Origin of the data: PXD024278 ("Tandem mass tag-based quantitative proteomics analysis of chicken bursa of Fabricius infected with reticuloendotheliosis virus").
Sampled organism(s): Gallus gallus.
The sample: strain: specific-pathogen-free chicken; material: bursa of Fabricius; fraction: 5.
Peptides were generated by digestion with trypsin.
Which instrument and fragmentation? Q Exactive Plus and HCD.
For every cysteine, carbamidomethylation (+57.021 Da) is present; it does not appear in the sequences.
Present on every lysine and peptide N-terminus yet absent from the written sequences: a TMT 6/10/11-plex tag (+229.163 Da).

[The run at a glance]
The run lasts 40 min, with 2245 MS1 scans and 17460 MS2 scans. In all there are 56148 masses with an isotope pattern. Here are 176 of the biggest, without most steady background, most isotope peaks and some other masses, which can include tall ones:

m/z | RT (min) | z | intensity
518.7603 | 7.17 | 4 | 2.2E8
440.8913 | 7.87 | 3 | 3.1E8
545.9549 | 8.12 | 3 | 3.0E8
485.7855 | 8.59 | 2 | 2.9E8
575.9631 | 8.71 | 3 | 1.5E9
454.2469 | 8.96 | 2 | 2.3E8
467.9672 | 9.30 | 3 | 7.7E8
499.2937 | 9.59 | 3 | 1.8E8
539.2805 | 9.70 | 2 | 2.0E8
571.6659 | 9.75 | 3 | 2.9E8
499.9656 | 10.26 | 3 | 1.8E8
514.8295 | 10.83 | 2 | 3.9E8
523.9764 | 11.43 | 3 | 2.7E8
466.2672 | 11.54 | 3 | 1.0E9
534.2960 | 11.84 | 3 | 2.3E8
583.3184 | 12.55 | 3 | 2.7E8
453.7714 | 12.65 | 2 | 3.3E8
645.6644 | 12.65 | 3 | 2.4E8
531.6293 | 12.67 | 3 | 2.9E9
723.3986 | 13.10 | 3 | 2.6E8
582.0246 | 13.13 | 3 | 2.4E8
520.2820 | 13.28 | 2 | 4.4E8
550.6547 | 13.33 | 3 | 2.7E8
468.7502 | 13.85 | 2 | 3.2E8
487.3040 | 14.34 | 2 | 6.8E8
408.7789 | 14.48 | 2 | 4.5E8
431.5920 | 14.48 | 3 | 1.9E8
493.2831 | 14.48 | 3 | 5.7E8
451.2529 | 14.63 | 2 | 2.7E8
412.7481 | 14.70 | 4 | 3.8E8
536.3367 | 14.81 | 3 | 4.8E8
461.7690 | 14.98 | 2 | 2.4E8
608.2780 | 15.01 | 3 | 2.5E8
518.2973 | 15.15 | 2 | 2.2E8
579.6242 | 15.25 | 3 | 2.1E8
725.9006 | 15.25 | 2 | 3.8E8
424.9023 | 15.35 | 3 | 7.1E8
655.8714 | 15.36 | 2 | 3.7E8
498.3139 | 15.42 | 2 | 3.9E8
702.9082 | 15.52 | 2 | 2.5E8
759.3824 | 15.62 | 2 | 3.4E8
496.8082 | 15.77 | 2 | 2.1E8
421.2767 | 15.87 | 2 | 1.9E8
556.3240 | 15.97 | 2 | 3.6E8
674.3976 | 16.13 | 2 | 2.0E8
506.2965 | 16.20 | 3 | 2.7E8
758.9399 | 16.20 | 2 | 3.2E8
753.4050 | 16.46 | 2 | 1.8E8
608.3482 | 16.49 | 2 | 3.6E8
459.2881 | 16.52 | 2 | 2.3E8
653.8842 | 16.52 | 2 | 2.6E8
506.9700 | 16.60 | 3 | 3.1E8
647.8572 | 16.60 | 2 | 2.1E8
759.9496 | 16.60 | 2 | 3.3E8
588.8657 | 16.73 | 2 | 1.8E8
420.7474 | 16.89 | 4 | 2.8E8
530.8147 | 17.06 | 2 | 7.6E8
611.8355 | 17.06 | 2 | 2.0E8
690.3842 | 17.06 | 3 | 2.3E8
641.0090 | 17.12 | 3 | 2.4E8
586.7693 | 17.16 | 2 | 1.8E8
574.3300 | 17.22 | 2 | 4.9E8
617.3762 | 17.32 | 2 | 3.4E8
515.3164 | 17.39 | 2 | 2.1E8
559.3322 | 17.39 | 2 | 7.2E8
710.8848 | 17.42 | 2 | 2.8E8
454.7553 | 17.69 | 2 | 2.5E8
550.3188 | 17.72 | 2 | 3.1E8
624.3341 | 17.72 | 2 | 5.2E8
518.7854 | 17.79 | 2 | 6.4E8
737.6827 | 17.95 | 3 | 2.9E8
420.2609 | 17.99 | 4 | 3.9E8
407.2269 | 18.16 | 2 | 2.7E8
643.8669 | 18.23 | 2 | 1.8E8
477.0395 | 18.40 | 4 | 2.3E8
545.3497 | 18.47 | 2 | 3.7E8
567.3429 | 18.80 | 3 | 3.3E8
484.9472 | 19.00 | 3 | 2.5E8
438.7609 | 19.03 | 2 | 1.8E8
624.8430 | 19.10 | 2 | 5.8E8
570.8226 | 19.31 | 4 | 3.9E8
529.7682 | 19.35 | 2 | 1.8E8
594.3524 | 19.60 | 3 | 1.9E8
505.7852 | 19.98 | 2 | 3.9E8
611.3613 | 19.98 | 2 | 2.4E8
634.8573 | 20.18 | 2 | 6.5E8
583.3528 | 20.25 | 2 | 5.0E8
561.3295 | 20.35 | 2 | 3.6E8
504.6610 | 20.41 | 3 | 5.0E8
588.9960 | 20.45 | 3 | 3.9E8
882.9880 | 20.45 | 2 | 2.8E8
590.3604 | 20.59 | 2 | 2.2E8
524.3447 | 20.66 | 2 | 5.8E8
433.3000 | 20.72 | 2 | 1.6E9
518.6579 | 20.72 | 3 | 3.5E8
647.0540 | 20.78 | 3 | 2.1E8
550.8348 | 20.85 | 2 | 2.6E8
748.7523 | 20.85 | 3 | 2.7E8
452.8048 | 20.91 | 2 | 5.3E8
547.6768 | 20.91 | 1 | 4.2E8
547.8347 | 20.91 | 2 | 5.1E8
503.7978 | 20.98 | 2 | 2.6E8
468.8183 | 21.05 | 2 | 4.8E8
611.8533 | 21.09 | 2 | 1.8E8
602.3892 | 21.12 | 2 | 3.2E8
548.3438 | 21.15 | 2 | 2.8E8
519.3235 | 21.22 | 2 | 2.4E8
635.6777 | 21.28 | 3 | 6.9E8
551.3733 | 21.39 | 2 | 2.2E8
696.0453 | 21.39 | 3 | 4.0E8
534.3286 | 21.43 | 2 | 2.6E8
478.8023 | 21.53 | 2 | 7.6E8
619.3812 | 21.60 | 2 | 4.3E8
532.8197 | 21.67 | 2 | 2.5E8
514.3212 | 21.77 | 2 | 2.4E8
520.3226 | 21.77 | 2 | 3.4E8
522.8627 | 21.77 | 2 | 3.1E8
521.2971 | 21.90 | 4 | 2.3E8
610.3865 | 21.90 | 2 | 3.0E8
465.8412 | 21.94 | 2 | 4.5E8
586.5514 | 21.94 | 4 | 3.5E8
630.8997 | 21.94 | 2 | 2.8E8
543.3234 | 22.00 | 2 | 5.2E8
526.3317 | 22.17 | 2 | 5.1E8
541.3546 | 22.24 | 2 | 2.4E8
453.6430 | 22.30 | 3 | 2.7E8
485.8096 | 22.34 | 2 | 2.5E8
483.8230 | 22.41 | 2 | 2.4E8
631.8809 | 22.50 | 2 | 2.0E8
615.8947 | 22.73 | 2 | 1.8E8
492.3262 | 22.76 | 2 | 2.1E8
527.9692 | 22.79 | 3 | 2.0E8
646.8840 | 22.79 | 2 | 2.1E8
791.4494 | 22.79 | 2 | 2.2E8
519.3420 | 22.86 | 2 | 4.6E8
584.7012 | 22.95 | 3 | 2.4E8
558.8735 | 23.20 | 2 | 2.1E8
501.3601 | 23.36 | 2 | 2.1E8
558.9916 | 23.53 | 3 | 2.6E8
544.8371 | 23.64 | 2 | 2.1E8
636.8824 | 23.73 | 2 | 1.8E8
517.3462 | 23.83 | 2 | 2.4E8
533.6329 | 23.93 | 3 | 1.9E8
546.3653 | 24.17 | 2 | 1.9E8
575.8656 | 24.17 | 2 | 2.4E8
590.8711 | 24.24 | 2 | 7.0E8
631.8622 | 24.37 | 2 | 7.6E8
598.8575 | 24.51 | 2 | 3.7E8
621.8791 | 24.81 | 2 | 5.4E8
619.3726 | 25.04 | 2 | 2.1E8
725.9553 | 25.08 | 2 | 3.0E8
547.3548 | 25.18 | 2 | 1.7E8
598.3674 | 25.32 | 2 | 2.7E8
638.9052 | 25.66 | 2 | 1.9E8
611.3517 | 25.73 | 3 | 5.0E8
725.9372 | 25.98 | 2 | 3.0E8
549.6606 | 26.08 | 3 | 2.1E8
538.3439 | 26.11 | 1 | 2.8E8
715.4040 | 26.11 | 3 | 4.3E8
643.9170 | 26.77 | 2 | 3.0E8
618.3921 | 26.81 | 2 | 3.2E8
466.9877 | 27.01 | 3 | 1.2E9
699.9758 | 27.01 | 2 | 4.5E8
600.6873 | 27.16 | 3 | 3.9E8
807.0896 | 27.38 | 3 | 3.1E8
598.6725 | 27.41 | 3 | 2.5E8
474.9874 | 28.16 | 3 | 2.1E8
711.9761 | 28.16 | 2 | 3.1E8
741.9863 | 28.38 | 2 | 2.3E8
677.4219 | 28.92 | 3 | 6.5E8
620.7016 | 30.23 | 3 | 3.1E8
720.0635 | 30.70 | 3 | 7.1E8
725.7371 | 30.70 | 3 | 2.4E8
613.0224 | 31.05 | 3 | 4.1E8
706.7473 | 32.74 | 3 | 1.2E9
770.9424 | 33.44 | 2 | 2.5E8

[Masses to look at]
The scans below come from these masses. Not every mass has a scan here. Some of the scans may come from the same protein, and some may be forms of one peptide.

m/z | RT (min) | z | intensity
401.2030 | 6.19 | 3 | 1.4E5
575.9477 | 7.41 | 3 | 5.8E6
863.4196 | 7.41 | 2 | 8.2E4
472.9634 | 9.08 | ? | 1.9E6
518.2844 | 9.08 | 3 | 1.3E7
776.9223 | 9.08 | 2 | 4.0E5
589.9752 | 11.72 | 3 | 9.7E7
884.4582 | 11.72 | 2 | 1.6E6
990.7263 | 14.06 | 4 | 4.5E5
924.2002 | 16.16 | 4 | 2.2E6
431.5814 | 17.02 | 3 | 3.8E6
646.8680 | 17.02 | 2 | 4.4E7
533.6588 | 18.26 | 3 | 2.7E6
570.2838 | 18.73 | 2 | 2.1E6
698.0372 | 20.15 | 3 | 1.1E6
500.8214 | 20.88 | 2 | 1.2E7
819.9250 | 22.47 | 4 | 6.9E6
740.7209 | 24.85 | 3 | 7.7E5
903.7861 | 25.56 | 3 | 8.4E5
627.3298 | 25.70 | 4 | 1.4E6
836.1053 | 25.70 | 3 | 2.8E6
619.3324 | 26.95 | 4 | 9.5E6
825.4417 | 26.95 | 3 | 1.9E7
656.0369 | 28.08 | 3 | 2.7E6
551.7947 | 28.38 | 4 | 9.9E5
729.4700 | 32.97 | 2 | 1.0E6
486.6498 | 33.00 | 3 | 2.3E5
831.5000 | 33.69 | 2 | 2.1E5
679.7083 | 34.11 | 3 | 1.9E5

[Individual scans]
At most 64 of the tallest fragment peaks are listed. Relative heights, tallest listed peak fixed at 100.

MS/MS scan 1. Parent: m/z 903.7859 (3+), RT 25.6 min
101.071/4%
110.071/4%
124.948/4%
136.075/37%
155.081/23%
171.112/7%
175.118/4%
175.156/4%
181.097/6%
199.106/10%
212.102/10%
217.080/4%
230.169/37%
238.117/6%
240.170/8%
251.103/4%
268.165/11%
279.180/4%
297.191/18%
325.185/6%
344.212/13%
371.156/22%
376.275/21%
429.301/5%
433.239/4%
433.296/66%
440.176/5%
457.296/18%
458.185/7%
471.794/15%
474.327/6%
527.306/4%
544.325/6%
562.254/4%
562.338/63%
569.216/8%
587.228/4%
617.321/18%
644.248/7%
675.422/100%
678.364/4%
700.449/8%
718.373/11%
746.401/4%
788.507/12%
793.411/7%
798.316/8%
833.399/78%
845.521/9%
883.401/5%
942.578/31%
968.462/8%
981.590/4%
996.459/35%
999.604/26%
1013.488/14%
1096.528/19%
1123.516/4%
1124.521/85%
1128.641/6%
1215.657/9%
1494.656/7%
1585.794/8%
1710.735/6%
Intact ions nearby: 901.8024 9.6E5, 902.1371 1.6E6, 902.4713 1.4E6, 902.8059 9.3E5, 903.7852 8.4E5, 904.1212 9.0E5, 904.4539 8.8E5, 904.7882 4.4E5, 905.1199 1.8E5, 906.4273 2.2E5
Suggested sequence: NLCTDYQPTGDSEGPGILEGK 99%
Source protein: Vacuolar protein sorting-associated protein 11 homolog (VPS11, A0A3Q2TTF9)
Assigned peaks:
  376.28 y1
  433.30 y2
  562.34 y3
  675.42 y4
  788.51 y5
  845.52 y6
  942.58 y7
  471.79 y7++
  999.60 y8
  1128.64 y9
  793.41 y14++
  344.21 b1
  457.30 b2
  617.32 b3
  718.37 b4
  833.40 b5
  996.46 b6
  1124.52 b7
  1494.66 b11
  1710.74 b13
  544.33 y3-H2O
  981.59 y8-H2O
  429.30 a2
  968.46 a6
  1096.53 a7
  155.08 internal GP
  171.11 internal GI
  181.10 internal PT-H2O
  199.11 internal PT
  212.10 internal GPG
  217.08 internal TD
  268.17 internal PGI
  325.19 internal GPGI
  371.16 internal PTGD
  458.19 internal PTGDS
  587.23 internal PTGDSE
  101.07 Q immonium
  136.08 Y immonium
  230.17 whole tag

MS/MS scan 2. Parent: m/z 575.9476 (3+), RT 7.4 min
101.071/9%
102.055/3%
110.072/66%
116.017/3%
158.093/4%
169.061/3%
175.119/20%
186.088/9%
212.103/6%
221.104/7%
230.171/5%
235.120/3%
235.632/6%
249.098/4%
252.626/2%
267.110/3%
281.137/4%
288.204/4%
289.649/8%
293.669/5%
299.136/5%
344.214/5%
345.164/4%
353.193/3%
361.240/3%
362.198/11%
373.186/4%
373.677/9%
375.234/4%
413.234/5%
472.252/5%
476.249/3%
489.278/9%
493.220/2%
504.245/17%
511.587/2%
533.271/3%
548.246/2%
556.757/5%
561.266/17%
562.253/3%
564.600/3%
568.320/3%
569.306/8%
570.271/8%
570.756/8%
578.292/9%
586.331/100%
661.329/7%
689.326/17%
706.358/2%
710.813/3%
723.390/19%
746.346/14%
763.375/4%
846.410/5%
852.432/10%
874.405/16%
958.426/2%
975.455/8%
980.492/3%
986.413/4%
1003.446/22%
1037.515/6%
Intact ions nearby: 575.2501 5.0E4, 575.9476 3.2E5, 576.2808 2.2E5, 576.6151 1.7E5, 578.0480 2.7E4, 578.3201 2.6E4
Suggested sequence: GGCGQGQEHPNSLR 99%
Source protein: HtrA serine peptidase 1 (HTRA1, A0A8V0XCM5)
Assigned peaks:
  175.12 y1
  288.20 y2
  375.23 y3
  489.28 y4
  586.33 y5
  293.67 y5++
  723.39 y6
  362.20 y6++
  852.43 y7
  980.49 y8
  1037.52 y9
  344.21 b2
  504.25 b3
  561.27 b4
  689.33 b5
  746.35 b6
  874.41 b7
  1003.45 b8
  570.76 b9++
  158.09 y1-NH3
  472.25 y4-NH3
  568.32 y5-H2O
  569.31 y5-NH3
  706.36 y6-NH3
  353.19 y6-H2O++
  986.41 b8-NH3
  710.81 b12-H2O++
  476.25 a3
  533.27 a4
  661.33 a5
  846.41 a7
  975.46 a8
  570.27 p-NH3+++
  186.09 internal GQ
  212.10 internal PN
  235.12 internal HP
  249.10 internal EH-H2O
  267.11 internal EH
  299.14 internal PNS
  101.07 Q immonium
  102.06 E immonium
  110.07 H immonium
  230.17 whole tag

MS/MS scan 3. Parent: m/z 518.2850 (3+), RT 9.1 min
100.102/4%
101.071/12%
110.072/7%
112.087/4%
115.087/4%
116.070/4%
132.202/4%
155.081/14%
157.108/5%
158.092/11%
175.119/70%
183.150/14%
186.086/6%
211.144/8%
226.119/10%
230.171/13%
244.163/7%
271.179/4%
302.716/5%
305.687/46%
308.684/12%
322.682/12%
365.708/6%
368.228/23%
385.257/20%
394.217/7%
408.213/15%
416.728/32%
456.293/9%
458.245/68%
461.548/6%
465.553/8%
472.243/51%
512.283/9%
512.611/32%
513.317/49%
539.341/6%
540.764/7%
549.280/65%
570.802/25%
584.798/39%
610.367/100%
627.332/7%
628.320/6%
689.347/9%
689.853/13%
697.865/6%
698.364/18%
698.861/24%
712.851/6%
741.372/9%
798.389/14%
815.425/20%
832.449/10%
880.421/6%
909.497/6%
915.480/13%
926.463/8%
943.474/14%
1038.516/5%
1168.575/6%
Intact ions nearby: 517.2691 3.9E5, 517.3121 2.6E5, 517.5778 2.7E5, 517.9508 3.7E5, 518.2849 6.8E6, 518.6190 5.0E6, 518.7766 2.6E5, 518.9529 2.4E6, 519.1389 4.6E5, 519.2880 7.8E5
Suggested sequence: REEGGGQPGAPLR 99%
Source protein: SERPINE1 mRNA binding protein 1 (SERBP1, A0A8V1A031)
Assigned peaks:
  175.12 y1
  385.26 y3
  456.29 y4
  513.32 y5
  610.37 y6
  305.69 y6++
  909.50 y10
  322.68 b3++
  815.43 b6
  408.21 b6++
  943.47 b7
  472.24 b7++
  549.28 b9++
  584.80 b10++
  157.11 y1-H2O
  158.09 y1-NH3
  271.18 y2-NH3
  368.23 y3-NH3
  627.33 b3-NH3
  741.37 b5-NH3
  798.39 b6-NH3
  540.76 b9-NH3++
  915.48 a7
  512.28 p-H2O+++
  512.61 p-NH3+++
  155.08 internal PG
  183.15 internal PL-CO
  186.09 internal GQ
  211.14 internal PL
  226.12 internal QP
  101.07 Q immonium
  112.09 R-NH3 immonium
  230.17 whole tag

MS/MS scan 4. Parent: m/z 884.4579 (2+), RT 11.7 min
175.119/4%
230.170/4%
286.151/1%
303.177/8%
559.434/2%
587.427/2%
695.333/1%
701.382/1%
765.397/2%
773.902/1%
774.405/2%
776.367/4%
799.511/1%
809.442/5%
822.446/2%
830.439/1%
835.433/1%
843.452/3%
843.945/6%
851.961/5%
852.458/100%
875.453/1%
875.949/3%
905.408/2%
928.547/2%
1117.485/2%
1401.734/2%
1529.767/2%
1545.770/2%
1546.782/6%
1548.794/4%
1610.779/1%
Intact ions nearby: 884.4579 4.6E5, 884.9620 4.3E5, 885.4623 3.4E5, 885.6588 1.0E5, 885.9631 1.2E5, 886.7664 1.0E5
Suggested sequence: KM(ox)EEWGTEQR 90%
Source protein: Beta-galactoside-binding lectin (CG-1B, P07583)
Assigned peaks:
  175.12 y1
  303.18 y2
  776.37 y6
  905.41 y7
  587.43 b1
  286.15 y2-NH3
  1117.49 y9-CH4SO
  799.51 b3-CH4SO
  928.55 b4-CH4SO
  1401.73 b8-CH4SO
  559.43 a1
  852.46 p-CH4SO++
  875.45 p-H2O++
  875.95 p-NH3++
  230.17 whole tag

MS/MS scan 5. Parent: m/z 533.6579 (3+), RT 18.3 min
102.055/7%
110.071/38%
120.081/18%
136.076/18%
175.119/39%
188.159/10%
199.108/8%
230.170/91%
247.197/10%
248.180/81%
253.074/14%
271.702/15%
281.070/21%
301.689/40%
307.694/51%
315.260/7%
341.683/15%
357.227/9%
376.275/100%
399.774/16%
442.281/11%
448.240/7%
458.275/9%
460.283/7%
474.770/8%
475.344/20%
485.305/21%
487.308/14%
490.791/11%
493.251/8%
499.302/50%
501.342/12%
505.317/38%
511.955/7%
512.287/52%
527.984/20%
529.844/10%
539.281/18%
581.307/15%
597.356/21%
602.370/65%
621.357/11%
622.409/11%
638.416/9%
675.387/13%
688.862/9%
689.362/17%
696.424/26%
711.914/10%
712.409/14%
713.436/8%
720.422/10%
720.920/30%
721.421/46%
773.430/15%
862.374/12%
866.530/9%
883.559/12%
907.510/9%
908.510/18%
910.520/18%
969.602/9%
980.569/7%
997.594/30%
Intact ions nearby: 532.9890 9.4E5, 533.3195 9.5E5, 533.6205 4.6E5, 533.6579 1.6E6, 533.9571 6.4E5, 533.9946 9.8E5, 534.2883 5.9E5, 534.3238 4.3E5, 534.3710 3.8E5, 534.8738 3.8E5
Suggested sequence: IRDVIGNPEK 98%
Source protein: DIS3 homolog, exosome endoribonuclease and 3'-5' exoribonuclease (DIS3, A0A8V0X405)
Assigned peaks:
  376.28 y1
  505.32 y2
  602.37 y3
  301.69 y3++
  773.43 y5
  307.69 b3++
  357.23 b4++
  883.56 b6
  442.28 b6++
  997.59 b7
  499.30 b7++
  487.31 y2-H2O
  597.36 b3-NH3
  696.42 b4-NH3
  866.53 b6-NH3
  980.57 b7-NH3
  490.79 b7-NH3++
  315.26 a1
  969.60 a7
  527.98 p-NH3+++
  102.06 E immonium
  230.17 whole tag

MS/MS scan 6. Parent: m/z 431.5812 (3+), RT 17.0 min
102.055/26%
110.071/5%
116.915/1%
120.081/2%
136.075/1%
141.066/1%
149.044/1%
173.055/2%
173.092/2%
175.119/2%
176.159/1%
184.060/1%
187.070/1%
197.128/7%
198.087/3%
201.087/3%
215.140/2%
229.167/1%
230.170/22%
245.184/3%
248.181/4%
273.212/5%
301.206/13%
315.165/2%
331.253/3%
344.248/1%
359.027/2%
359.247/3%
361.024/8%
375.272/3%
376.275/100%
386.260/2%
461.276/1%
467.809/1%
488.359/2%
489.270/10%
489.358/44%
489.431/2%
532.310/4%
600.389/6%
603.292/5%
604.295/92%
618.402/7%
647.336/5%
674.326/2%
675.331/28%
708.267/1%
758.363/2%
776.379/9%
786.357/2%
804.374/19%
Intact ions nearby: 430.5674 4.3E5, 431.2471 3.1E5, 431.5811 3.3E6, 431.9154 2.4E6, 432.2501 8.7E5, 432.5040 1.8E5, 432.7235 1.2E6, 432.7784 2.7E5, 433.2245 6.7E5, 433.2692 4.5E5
Suggested sequence: AMGDAEIK 99%
Source protein: Coatomer subunit beta' (COPB2, A0A8V1A960)
Assigned peaks:
  376.28 y1
  489.36 y2
  245.18 y2++
  618.40 y3
  301.21 b1
  489.27 b3
  604.30 b4
  675.33 b5
  804.37 b6
  359.25 y1-NH3
  600.39 y3-H2O
  786.36 b6-H2O
  273.21 a1
  461.28 a3
  647.34 a5
  776.38 a6
  173.06 internal GD
  173.09 internal AE-CO
  187.07 internal DA
  201.09 internal AE
  102.06 E immonium
  230.17 whole tag

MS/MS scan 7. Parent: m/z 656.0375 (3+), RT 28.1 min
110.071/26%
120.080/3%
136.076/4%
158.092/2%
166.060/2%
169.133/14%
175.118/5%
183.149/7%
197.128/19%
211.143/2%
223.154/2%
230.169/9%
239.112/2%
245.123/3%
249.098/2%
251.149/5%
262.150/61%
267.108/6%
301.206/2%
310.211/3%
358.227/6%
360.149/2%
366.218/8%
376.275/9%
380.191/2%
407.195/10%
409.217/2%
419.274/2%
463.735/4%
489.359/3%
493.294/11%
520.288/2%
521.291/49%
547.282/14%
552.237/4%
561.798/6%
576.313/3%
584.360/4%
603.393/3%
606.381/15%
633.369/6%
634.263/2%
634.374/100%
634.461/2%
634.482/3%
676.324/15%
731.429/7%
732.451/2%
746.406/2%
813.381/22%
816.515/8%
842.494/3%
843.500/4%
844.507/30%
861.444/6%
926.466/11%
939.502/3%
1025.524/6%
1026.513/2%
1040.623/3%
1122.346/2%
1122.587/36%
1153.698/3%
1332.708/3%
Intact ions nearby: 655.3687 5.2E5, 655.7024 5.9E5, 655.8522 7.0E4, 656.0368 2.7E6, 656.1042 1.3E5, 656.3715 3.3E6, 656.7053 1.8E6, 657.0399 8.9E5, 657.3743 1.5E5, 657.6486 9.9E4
Suggested sequence: AGYIPIPVIHEGIDSR 99%
Source protein: BAG cochaperone 3 (BAG3, A0A8V0X9C2)
Assigned peaks:
  175.12 y1
  262.15 y2
  547.28 y5
  676.32 y6
  813.38 y7
  407.20 y7++
  926.47 y8
  463.74 y8++
  1025.52 y9
  1122.59 y10
  561.80 y10++
  1332.71 y12
  301.21 b1
  358.23 b2
  521.29 b3
  634.37 b4
  731.43 b5
  844.51 b6
  1040.62 b8
  158.09 y1-NH3
  245.12 y2-NH3
  360.15 y3-NH3
  493.29 a3
  606.38 a4
  816.52 a6
  169.13 internal PV-CO
  183.15 internal IP-CO
  197.13 internal PV
  211.14 internal IP
  223.15 internal IH-CO
  239.11 internal HE-CO
  249.10 internal HE-H2O
  251.15 internal IH
  267.11 internal HE
  310.21 internal IPV
  380.19 internal IHE
  576.31 internal PVIHE
  110.07 H immonium
  136.08 Y immonium
  230.17 whole tag

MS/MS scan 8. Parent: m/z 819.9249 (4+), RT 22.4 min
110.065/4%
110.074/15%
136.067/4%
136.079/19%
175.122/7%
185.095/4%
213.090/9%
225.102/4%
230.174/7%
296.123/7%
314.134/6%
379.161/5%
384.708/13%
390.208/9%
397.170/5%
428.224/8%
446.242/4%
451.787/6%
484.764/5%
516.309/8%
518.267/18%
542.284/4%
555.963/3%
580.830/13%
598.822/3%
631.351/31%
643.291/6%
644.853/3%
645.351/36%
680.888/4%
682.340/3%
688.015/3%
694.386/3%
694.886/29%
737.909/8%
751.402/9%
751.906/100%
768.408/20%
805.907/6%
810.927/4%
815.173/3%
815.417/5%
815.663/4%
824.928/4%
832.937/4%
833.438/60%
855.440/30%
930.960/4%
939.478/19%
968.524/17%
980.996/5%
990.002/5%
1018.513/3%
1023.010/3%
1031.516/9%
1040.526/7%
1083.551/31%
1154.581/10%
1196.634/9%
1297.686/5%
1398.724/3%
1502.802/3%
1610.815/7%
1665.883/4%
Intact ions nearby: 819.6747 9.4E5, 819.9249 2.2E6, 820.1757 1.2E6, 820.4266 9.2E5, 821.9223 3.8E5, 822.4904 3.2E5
Suggested sequence: SEVKEEEVNYPDTTIDLSHLQSQR as its M+1 isotope 99%
Source protein: Ribosome quality control complex subunit NEMF (NEMF, A0A8V0Z307)
Assigned peaks:
  390.21 y3
  518.27 y4
  631.35 y5
  768.41 y6
  384.71 y6++
  855.44 y7
  428.22 y7++
  968.52 y8
  484.76 y8++
  1083.55 y9
  542.28 y9++
  1196.63 y10
  598.82 y10++
  1297.69 y11
  1398.72 y12
  1610.82 y14
  805.91 y14++
  446.24 b2
  451.79 b4++
  516.31 b5++
  580.83 b6++
  645.35 b7++
  694.89 b8++
  1502.80 b9
  751.91 b9++
  1665.88 b10
  833.44 b10++
  939.48 b12++
  990.00 b13++
  1040.53 b14++
  1154.58 b16++
  824.93 b10-NH3++
  930.96 b12-NH3++
  981.00 b13-H2O++
  1031.52 b14-H2O++
  815.17 p-H2O++++
  815.42 p-NH3++++
  296.12 internal PDT-H2O
  314.13 internal PDT
  643.29 internal PDTTID
  815.66 p-NH3++++ isotope

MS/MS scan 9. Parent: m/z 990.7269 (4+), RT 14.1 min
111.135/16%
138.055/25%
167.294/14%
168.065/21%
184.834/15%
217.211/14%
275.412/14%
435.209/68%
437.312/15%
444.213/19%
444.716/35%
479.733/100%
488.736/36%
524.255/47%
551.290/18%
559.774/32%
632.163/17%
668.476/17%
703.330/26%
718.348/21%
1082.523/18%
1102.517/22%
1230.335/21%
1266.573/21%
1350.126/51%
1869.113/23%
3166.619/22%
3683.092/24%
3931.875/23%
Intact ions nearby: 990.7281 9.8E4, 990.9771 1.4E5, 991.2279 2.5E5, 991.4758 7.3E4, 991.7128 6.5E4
Suggested sequence: QCGQTTAAAAAPAPATHGPEPQSPGASDSPTVSPQSSGR as its M+1 isotope 60%
Source protein: BAG cochaperone 3 (BAG3, A0A8V0X9C2), if the peptide is right
Assigned peaks:
  718.35 y7
  1350.13 y28++
  703.33 b4

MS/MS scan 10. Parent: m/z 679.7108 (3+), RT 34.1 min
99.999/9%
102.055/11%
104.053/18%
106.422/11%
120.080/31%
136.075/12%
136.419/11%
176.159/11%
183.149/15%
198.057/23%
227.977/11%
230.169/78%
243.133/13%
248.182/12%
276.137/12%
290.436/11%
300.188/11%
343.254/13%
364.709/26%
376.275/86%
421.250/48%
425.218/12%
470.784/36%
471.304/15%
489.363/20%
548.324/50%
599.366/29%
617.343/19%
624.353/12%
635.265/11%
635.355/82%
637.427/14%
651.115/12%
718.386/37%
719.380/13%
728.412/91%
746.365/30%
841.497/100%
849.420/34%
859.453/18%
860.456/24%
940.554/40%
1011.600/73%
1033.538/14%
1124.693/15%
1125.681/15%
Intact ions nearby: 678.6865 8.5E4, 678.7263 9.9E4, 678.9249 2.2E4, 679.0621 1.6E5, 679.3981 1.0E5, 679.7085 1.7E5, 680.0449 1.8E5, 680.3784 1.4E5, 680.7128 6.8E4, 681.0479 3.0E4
Suggested sequence: LQQELVALMM(ox)SGDK 55% / LQQELVALM(ox)MSGDK 45%
Source protein: Ubiquitin conjugating enzyme E2 U (UBE2U, A0A8V0Z0F1)
Assigned peaks, assuming the first:
  376.28 y1
  548.32 y3
  635.36 y4
  343.25 b1
  599.37 b3
  728.41 b4
  841.50 b5
  940.55 b6
  1011.60 b7
  1124.69 b8
  617.34 y4-H2O
  243.13 internal EL
  102.06 E immonium
  104.05 M immonium
  230.17 whole tag

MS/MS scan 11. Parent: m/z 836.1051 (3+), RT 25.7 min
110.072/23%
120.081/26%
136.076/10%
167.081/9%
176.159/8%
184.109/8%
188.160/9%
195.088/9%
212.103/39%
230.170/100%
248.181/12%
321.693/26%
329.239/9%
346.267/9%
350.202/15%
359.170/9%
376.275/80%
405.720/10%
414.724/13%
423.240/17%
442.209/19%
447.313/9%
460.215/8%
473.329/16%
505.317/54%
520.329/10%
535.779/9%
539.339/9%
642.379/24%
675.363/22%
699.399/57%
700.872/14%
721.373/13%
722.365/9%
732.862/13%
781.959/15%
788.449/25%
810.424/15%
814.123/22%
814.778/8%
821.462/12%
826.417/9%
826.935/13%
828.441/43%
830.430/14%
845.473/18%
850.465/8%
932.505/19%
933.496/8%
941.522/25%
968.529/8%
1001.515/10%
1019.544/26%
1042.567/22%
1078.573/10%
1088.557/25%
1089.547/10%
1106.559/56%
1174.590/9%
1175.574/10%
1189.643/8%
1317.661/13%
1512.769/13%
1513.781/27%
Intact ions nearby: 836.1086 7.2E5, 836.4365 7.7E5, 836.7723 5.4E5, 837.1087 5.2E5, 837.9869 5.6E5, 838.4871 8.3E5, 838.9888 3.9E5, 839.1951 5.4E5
Suggested sequence: VW(diox)QLGSSSPNFTLEGHEK 90%
Source protein: Coatomer subunit beta' (COPB2, A0A8V1A960)
Assigned peaks:
  376.28 y1
  505.32 y2
  642.38 y3
  321.69 y3++
  699.40 y4
  350.20 y4++
  828.44 y5
  414.72 y5++
  941.52 y6
  1042.57 y7
  1189.64 y8
  700.87 y10++
  1089.55 y17++
  329.24 b1
  675.36 b3
  788.45 b4
  845.47 b5
  932.51 b6
  1019.54 b7
  1106.56 b8
  1317.66 b10
  810.42 y5-H2O
  405.72 y5-H2O++
  1088.56 b8-H2O
  1078.57 a8
  830.43 p-NH3+++
  184.11 internal PN-CO
  195.09 internal GH
  212.10 internal PN
  359.17 internal PNF
  460.22 internal W(diox)QL
  110.07 H immonium
  120.08 F immonium
  230.17 whole tag

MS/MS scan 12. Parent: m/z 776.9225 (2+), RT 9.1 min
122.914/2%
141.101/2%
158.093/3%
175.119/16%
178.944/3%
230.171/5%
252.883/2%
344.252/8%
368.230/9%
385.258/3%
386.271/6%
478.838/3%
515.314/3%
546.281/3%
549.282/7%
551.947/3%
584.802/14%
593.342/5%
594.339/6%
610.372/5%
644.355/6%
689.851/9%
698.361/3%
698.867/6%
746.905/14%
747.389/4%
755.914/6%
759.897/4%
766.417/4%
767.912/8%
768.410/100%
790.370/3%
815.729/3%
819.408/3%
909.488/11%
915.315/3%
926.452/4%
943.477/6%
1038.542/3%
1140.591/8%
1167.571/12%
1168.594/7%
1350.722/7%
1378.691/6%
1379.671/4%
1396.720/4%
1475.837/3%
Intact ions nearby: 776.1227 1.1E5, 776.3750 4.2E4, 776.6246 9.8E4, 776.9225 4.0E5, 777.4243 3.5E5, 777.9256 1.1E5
The same neutral mass as scan 3, at another charge and at about the same time. Shared peaks include scan 3's b7, b9++, b10++, y1, y3, y6 and y10.
Suggested sequence: REEGGGQPGAPLR 99%
Source protein: SERPINE1 mRNA binding protein 1 (SERBP1, A0A8V1A031)
Assigned peaks:
  175.12 y1
  385.26 y3
  610.37 y6
  909.49 y10
  1038.54 y11
  1167.57 y12
  386.27 b1
  515.31 b2
  644.36 b3
  943.48 b7
  549.28 b9++
  1168.59 b10
  584.80 b10++
  158.09 y1-NH3
  368.23 y3-NH3
  593.34 y6-NH3
  926.45 b7-NH3
  1140.59 a10
  767.91 p-H2O++
  768.41 p-NH3++
  230.17 whole tag

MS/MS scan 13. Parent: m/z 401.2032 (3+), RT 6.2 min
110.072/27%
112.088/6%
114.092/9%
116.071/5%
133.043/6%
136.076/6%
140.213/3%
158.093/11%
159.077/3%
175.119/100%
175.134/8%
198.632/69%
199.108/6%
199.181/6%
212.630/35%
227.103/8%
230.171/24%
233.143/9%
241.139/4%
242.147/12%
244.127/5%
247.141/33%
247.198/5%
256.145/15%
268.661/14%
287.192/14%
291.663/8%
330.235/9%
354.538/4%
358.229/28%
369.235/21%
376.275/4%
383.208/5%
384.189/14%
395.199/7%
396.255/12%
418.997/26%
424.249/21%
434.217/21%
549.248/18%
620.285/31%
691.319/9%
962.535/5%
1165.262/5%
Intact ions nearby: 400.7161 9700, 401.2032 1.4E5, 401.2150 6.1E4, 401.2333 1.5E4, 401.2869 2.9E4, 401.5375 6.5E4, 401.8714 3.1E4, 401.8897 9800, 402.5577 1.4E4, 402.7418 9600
Suggested sequence: GHSAADCVR 99%
Source protein: Pleckstrin homology domain-containing family H member 2 (PLEKHH2, A0A8V0ZK98)
Assigned peaks:
  175.12 y1
  434.22 y3
  549.25 y4
  620.29 y5
  691.32 y6
  287.19 b1
  424.25 b2
  212.63 b2++
  256.15 b3++
  291.66 b4++
  158.09 y1-NH3
  247.14 b3-H2O++
  396.26 a2
  395.20 p-H2O+++
  159.08 internal SA
  110.07 H immonium
  112.09 R-NH3 immonium
  133.04 C(cam) immonium
  230.17 whole tag

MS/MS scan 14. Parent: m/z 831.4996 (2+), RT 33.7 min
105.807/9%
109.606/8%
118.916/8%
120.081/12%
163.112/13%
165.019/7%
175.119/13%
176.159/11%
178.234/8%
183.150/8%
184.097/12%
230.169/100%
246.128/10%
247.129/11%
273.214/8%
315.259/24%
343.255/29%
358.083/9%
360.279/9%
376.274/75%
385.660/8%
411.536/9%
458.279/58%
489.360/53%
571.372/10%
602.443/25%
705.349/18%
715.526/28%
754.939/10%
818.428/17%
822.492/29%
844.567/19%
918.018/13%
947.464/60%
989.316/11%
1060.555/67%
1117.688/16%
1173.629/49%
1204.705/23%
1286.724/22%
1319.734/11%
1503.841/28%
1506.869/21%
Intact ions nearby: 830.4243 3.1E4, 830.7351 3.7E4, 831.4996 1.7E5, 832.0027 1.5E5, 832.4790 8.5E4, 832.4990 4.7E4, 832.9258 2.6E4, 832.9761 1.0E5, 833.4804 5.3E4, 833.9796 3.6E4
Suggested sequence: LDSCLELLIK 99%
Source protein: Coatomer subunit beta' (COPB2, A0A8V1A960)
Assigned peaks:
  376.27 y1
  489.36 y2
  602.44 y3
  715.53 y4
  844.57 y5
  1117.69 y7
  1204.71 y8
  1319.73 y9
  343.26 b1
  458.28 b2
  705.35 b4
  818.43 b5
  947.46 b6
  1060.56 b7
  1173.63 b8
  1286.72 b9
  315.26 a1
  822.49 p-H2O++
  230.17 whole tag

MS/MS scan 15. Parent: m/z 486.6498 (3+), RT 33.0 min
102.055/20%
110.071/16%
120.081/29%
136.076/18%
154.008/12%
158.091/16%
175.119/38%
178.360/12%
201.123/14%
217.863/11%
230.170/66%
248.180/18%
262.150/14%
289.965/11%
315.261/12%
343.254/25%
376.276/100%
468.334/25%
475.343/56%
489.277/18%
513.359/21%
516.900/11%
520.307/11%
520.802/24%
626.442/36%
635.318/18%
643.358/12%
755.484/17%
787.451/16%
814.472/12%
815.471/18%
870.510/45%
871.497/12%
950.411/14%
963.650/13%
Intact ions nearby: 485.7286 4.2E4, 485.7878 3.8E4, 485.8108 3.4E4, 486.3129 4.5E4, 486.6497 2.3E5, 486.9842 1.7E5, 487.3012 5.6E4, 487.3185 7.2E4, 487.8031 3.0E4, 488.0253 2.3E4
Suggested sequence: IIGLEDLVK 99%
Source protein: FGGY carbohydrate kinase domain-containing protein (FGGY, A0A8V1A918)
Assigned peaks:
  376.28 y1
  475.34 y2
  343.25 b1
  513.36 b3
  626.44 b4
  755.48 b5
  870.51 b6
  815.47 y5-NH3
  315.26 a1
  102.06 E immonium
  230.17 whole tag

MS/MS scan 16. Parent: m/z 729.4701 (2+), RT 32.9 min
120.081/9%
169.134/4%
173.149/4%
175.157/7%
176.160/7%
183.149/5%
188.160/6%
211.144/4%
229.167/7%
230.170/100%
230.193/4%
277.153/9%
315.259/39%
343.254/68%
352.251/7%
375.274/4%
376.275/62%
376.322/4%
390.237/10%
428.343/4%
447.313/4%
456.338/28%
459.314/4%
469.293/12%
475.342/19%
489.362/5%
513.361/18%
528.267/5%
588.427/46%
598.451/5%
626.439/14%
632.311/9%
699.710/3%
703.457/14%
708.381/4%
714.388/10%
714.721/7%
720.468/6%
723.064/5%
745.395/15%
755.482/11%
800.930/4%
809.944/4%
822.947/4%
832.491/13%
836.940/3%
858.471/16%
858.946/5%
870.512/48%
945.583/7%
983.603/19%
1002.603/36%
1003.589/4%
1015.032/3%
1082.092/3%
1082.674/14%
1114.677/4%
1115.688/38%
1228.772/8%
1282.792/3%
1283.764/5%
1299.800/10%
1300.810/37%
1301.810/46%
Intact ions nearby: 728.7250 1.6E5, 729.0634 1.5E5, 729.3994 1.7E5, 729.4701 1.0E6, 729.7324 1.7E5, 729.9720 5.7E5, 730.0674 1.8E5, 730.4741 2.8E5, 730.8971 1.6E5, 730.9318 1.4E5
Same neutral mass as scan 15, at another charge and at about the same time. Recurring here: scan 15's b1, b3, b4, b5, b6, y1 and y2.
Suggested sequence: IIGLEDLVK 99%
Source protein: FGGY carbohydrate kinase domain-containing protein (FGGY, A0A8V1A918)
Assigned peaks:
  376.28 y1
  475.34 y2
  588.43 y3
  703.46 y4
  832.49 y5
  945.58 y6
  1002.60 y7
  1115.69 y8
  343.25 b1
  456.34 b2
  513.36 b3
  626.44 b4
  755.48 b5
  870.51 b6
  983.60 b7
  1082.67 b8
  315.26 a1
  428.34 a2
  598.45 a4
  720.47 p-H2O++
  230.17 whole tag

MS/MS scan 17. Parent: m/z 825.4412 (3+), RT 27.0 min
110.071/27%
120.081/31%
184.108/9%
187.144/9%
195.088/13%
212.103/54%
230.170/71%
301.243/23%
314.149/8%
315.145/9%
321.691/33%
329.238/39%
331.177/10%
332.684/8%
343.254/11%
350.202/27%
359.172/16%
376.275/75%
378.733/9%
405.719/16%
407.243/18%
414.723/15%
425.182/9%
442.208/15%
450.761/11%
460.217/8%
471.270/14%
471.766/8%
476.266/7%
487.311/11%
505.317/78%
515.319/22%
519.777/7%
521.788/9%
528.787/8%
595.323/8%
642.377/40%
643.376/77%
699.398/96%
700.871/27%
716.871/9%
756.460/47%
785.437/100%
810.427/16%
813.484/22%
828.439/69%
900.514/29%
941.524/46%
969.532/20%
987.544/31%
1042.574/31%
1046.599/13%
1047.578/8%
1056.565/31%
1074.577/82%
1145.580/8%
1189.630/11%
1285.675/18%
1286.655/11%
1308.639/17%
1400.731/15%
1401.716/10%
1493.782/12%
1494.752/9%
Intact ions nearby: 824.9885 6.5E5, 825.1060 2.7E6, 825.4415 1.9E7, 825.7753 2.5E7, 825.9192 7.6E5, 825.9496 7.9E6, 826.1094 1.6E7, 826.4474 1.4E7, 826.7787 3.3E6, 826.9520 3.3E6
Against scan 11, this peptide measures about 31.99 Da lighter. Recurring here: that scan's y4, y4++, y5, y5++, y6, y7, y8 and y10++. Moved by the same mass: scan 11's b3 to 643.38, b4 to 756.46, b5 to 813.48, b6 to 900.51, b7 to 987.54.
Suggested sequence: VWQLGSSSPNFTLEGHEK 99%
Source protein: Coatomer subunit beta' (COPB2, A0A8V1A960)
Assigned peaks:
  376.28 y1
  505.32 y2
  642.38 y3
  321.69 y3++
  699.40 y4
  350.20 y4++
  828.44 y5
  414.72 y5++
  941.52 y6
  471.27 y6++
  1042.57 y7
  521.79 y7++
  1189.63 y8
  595.32 y8++
  1400.73 y10
  700.87 y10++
  329.24 b1
  515.32 b2
  643.38 b3
  756.46 b4
  813.48 b5
  900.51 b6
  987.54 b7
  1074.58 b8
  1285.68 b10
  487.31 y2-H2O
  810.43 y5-H2O
  405.72 y5-H2O++
  1286.66 y9-NH3
  969.53 b7-H2O
  1056.57 b8-H2O
  301.24 a1
  184.11 internal PN-CO
  195.09 internal GH
  212.10 internal PN
  315.15 internal WQ
  359.17 internal PNF
  460.22 internal PNFT
  110.07 H immonium
  120.08 F immonium
  230.17 whole tag

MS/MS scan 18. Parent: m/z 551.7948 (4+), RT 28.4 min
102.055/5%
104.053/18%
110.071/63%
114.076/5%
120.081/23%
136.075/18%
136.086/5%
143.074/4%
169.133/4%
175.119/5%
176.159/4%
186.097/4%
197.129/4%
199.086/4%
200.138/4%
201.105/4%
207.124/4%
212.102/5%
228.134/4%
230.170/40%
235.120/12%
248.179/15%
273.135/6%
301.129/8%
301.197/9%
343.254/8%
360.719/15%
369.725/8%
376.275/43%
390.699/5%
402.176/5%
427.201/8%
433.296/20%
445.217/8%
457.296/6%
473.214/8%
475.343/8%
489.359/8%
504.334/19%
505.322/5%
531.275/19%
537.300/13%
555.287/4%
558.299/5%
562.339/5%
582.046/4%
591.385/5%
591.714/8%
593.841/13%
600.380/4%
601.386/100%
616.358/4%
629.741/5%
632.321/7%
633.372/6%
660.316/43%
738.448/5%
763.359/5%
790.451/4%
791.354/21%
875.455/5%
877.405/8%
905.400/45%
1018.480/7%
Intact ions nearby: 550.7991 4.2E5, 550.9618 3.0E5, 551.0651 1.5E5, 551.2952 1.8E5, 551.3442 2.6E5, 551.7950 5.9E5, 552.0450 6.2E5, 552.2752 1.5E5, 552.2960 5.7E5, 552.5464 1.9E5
Suggested sequence: WDEMNIIATYHPAGK 99%
Source protein: Protein phosphatase 1 regulatory inhibitor subunit 2 (PPP1R2, Q5F327)
Assigned peaks:
  376.28 y1
  433.30 y2
  504.33 y3
  601.39 y4
  301.20 y4++
  738.45 y5
  369.73 y5++
  537.30 y8++
  593.84 y9++
  531.28 b2
  660.32 b3
  791.35 b4
  905.40 b5
  1018.48 b6
  632.32 a3
  763.36 a4
  877.41 a5
  200.14 internal NI-CO
  207.12 internal HP-CO
  228.13 internal NI
  235.12 internal HP
  273.14 internal YH-CO
  301.13 internal YH
  402.18 internal TYH
  473.21 internal ATYH
  102.06 E immonium
  104.05 M immonium
  110.07 H immonium
  136.08 Y immonium
  230.17 whole tag

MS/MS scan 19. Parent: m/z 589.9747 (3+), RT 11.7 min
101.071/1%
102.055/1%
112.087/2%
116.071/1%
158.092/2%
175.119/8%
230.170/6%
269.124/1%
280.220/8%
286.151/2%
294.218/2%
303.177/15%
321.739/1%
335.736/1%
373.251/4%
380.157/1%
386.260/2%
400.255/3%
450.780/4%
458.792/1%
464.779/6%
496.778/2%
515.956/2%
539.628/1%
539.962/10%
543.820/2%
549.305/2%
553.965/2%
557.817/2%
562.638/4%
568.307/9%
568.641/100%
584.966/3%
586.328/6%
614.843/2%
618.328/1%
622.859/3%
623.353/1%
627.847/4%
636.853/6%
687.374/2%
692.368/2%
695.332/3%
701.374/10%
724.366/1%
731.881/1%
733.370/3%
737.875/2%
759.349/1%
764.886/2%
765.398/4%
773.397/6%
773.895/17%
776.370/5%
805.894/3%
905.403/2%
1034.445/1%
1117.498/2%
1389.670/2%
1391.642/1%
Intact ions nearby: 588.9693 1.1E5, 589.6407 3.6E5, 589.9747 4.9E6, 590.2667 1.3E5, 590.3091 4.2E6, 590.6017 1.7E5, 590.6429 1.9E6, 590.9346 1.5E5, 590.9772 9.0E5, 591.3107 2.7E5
Same neutral mass as scan 4, in a different charge state and at about the same time. Recurring here: scan 4's y1, y2, y6 and y7.
Suggested sequence: KM(ox)EEWGTEQR 99%
Source protein: Beta-galactoside-binding lectin (CG-1B, P07583)
Assigned peaks:
  175.12 y1
  303.18 y2
  776.37 y6
  905.40 y7
  1034.45 y8
  294.22 b1++
  496.78 b4++
  618.33 b6++
  733.37 b8++
  158.09 y1-NH3
  286.15 y2-NH3
  724.37 b8-H2O++
  568.64 p-CH4SO+++
  101.07 Q immonium
  102.06 E immonium
  112.09 R-NH3 immonium
  230.17 whole tag

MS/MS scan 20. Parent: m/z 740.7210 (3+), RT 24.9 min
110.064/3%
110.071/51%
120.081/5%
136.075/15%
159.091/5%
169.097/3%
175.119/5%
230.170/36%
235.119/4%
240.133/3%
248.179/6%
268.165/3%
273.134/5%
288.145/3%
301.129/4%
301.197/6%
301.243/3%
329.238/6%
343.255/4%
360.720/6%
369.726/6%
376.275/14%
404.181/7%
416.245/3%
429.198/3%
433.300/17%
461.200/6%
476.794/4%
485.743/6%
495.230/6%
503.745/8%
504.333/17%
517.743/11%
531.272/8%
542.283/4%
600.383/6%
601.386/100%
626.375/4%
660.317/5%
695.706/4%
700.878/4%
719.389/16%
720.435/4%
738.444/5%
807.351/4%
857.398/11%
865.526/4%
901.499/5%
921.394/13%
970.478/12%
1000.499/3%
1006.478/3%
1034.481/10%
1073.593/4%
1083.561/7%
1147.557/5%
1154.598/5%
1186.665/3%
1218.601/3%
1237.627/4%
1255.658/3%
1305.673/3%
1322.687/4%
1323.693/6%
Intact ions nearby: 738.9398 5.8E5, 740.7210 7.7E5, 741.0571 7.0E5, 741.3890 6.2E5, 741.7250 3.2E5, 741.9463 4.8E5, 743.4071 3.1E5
Against scan 18, this peptide measures about 15.99 Da heavier. The peaks in common include scan 18's b3, y1, y2, y3, y4, y4++, y5 and y5++. Shifted by that mass: scan 18's b4 to 807.35, b5 to 921.39, b6 to 1034.48.
Suggested sequence: WDEM(ox)NIIATYHPAGK 99%
Source protein: Protein phosphatase 1 regulatory inhibitor subunit 2 (PPP1R2, Q5F327)
Assigned peaks:
  376.28 y1
  433.30 y2
  504.33 y3
  601.39 y4
  301.20 y4++
  738.44 y5
  369.73 y5++
  901.50 y6
  1073.59 y8
  1186.67 y9
  416.25 b1
  531.27 b2
  660.32 b3
  807.35 b4
  921.39 b5
  1034.48 b6
  1147.56 b7
  1218.60 b8
  857.40 b5-CH4SO
  970.48 b6-CH4SO
  1083.56 b7-CH4SO
  1154.60 b8-CH4SO
  1006.48 a6
  719.39 p-CH4SO+++
  169.10 internal PA
  235.12 internal HP
  273.13 internal YH-CO
  301.13 internal YH
  110.07 H immonium
  136.08 Y immonium
  159.09 W immonium
  230.17 whole tag

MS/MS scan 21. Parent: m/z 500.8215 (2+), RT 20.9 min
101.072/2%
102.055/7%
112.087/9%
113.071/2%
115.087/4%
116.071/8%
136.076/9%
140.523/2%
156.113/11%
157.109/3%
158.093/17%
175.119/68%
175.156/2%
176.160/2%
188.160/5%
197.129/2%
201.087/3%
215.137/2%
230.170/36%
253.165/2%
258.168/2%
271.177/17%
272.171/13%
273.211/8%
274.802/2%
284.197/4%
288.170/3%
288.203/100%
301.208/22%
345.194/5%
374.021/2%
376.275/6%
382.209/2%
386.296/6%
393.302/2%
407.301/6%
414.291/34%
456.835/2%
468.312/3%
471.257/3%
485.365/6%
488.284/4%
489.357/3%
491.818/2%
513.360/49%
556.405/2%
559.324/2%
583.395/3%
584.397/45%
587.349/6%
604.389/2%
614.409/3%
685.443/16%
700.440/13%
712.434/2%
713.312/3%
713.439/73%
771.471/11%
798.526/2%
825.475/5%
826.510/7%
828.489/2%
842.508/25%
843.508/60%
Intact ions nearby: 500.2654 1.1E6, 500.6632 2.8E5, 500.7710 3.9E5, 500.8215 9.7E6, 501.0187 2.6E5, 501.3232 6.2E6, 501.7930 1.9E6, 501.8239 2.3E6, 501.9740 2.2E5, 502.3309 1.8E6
Suggested sequence: ALVAELR 80%
Source protein: Ribosome quality control complex subunit NEMF (NEMF, A0A8V0Z307), if the peptide is right
Assigned peaks:
  175.12 y1
  288.20 y2
  488.28 y4
  587.35 y5
  700.44 y6
  301.21 b1
  414.29 b2
  513.36 b3
  584.40 b4
  713.44 b5
  157.11 y1-H2O
  158.09 y1-NH3
  271.18 y2-NH3
  471.26 y4-NH3
  273.21 a1
  386.30 a2
  485.37 a3
  556.41 a4
  685.44 a5
  491.82 p-H2O++
  201.09 internal AE
  284.20 internal LVA
  102.06 E immonium
  112.09 R-NH3 immonium
  230.17 whole tag

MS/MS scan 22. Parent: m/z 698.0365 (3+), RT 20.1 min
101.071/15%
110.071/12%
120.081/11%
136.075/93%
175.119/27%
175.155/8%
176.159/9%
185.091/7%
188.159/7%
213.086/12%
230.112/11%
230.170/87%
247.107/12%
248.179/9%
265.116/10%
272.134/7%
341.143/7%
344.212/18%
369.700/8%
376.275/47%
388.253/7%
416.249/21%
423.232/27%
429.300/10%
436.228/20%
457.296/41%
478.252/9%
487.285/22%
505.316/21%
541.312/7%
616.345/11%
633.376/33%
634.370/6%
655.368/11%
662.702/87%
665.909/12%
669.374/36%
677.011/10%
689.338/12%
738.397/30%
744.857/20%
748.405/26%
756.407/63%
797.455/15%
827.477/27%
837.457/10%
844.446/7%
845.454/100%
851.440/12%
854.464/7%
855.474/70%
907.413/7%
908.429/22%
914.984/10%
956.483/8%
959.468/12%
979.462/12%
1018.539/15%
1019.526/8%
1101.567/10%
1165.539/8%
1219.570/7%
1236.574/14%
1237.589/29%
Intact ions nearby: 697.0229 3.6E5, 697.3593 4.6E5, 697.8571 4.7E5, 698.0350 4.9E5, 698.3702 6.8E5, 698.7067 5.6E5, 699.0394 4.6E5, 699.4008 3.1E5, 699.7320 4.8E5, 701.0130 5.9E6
Suggested sequence: NLPDSVYTQPDQEK 99%
Source protein: AT-rich interactive domain-containing protein 4B (ARID4B, A0A8V0Y400)
Assigned peaks:
  376.28 y1
  505.32 y2
  633.38 y3
  748.41 y4
  845.45 y5
  423.23 y5++
  344.21 b1
  457.30 b2
  669.37 b4
  756.41 b5
  855.47 b6
  1018.54 b7
  616.35 y3-NH3
  956.48 y6-NH3
  478.25 y6-H2O++
  738.40 b5-H2O
  837.46 b6-H2O
  1101.57 b8-H2O
  429.30 a2
  827.48 a6
  185.09 internal PD-CO
  213.09 internal PD
  230.11 internal TQ
  247.11 internal YT-H2O
  265.12 internal YT
  341.14 internal QPD
  101.07 Q immonium
  136.08 Y immonium
  230.17 whole tag

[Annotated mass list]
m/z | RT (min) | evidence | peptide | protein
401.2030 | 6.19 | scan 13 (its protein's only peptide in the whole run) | GHSAADCVR | PLEKHH2 (rests on one peptide)
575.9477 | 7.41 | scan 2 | GGCGQGQEHPNSLR | HTRA1
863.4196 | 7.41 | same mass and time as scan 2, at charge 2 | GGCGQGQEHPNSLR | HTRA1
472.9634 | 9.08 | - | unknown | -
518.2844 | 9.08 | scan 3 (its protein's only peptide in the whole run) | REEGGGQPGAPLR | SERBP1 (rests on one peptide)
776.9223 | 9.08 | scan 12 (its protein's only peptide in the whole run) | REEGGGQPGAPLR | SERBP1 (rests on one peptide)
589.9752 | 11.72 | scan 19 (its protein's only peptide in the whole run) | KM(ox)EEWGTEQR | CG-1B (rests on one peptide)
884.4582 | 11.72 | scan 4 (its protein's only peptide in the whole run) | KM(ox)EEWGTEQR | CG-1B (rests on one peptide)
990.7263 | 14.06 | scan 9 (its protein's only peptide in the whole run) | QCGQTTAAAAAPAPATHGPEPQSPGASDSPTVSPQSSGR as its M+1 isotope (uncertain) | BAG3, if the peptide is right (rests on one peptide)
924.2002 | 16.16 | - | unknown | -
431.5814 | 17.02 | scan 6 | AMGDAEIK | COPB2
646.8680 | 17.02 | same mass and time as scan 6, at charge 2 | AMGDAEIK | COPB2
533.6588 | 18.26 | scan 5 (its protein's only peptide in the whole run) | IRDVIGNPEK | DIS3 (rests on one peptide)
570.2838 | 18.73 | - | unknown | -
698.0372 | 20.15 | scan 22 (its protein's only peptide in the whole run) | NLPDSVYTQPDQEK | ARID4B (rests on one peptide)
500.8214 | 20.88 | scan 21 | ALVAELR (uncertain) | NEMF, if the peptide is right
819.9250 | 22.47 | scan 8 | SEVKEEEVNYPDTTIDLSHLQSQR as its M+1 isotope | NEMF
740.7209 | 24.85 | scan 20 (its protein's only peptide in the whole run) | WDEM(ox)NIIATYHPAGK | PPP1R2 (rests on one peptide)
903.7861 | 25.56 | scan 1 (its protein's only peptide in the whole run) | NLCTDYQPTGDSEGPGILEGK | VPS11 (rests on one peptide)
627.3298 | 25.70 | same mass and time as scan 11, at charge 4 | VW(diox)QLGSSSPNFTLEGHEK | COPB2
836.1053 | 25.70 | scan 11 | VW(diox)QLGSSSPNFTLEGHEK | COPB2
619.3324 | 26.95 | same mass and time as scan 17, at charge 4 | VWQLGSSSPNFTLEGHEK | COPB2
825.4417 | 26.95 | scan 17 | VWQLGSSSPNFTLEGHEK | COPB2
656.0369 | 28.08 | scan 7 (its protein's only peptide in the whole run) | AGYIPIPVIHEGIDSR | BAG3 (rests on one peptide)
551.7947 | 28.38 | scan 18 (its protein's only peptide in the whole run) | WDEMNIIATYHPAGK | PPP1R2 (rests on one peptide)
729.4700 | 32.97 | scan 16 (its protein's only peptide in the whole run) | IIGLEDLVK | FGGY (rests on one peptide)
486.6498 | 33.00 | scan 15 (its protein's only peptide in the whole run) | IIGLEDLVK | FGGY (rests on one peptide)
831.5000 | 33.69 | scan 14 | LDSCLELLIK | COPB2
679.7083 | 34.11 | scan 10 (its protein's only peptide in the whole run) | LQQELVALMM(ox)SGDK (site uncertain) | UBE2U (rests on one peptide)

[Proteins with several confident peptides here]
- Scans 6, 11, 14 and 17: 3 peptides of Coatomer subunit beta' (COPB2, A0A8V1A960). These scans cover residues 181-198, 341-348 and 750-759 of its 925 residues.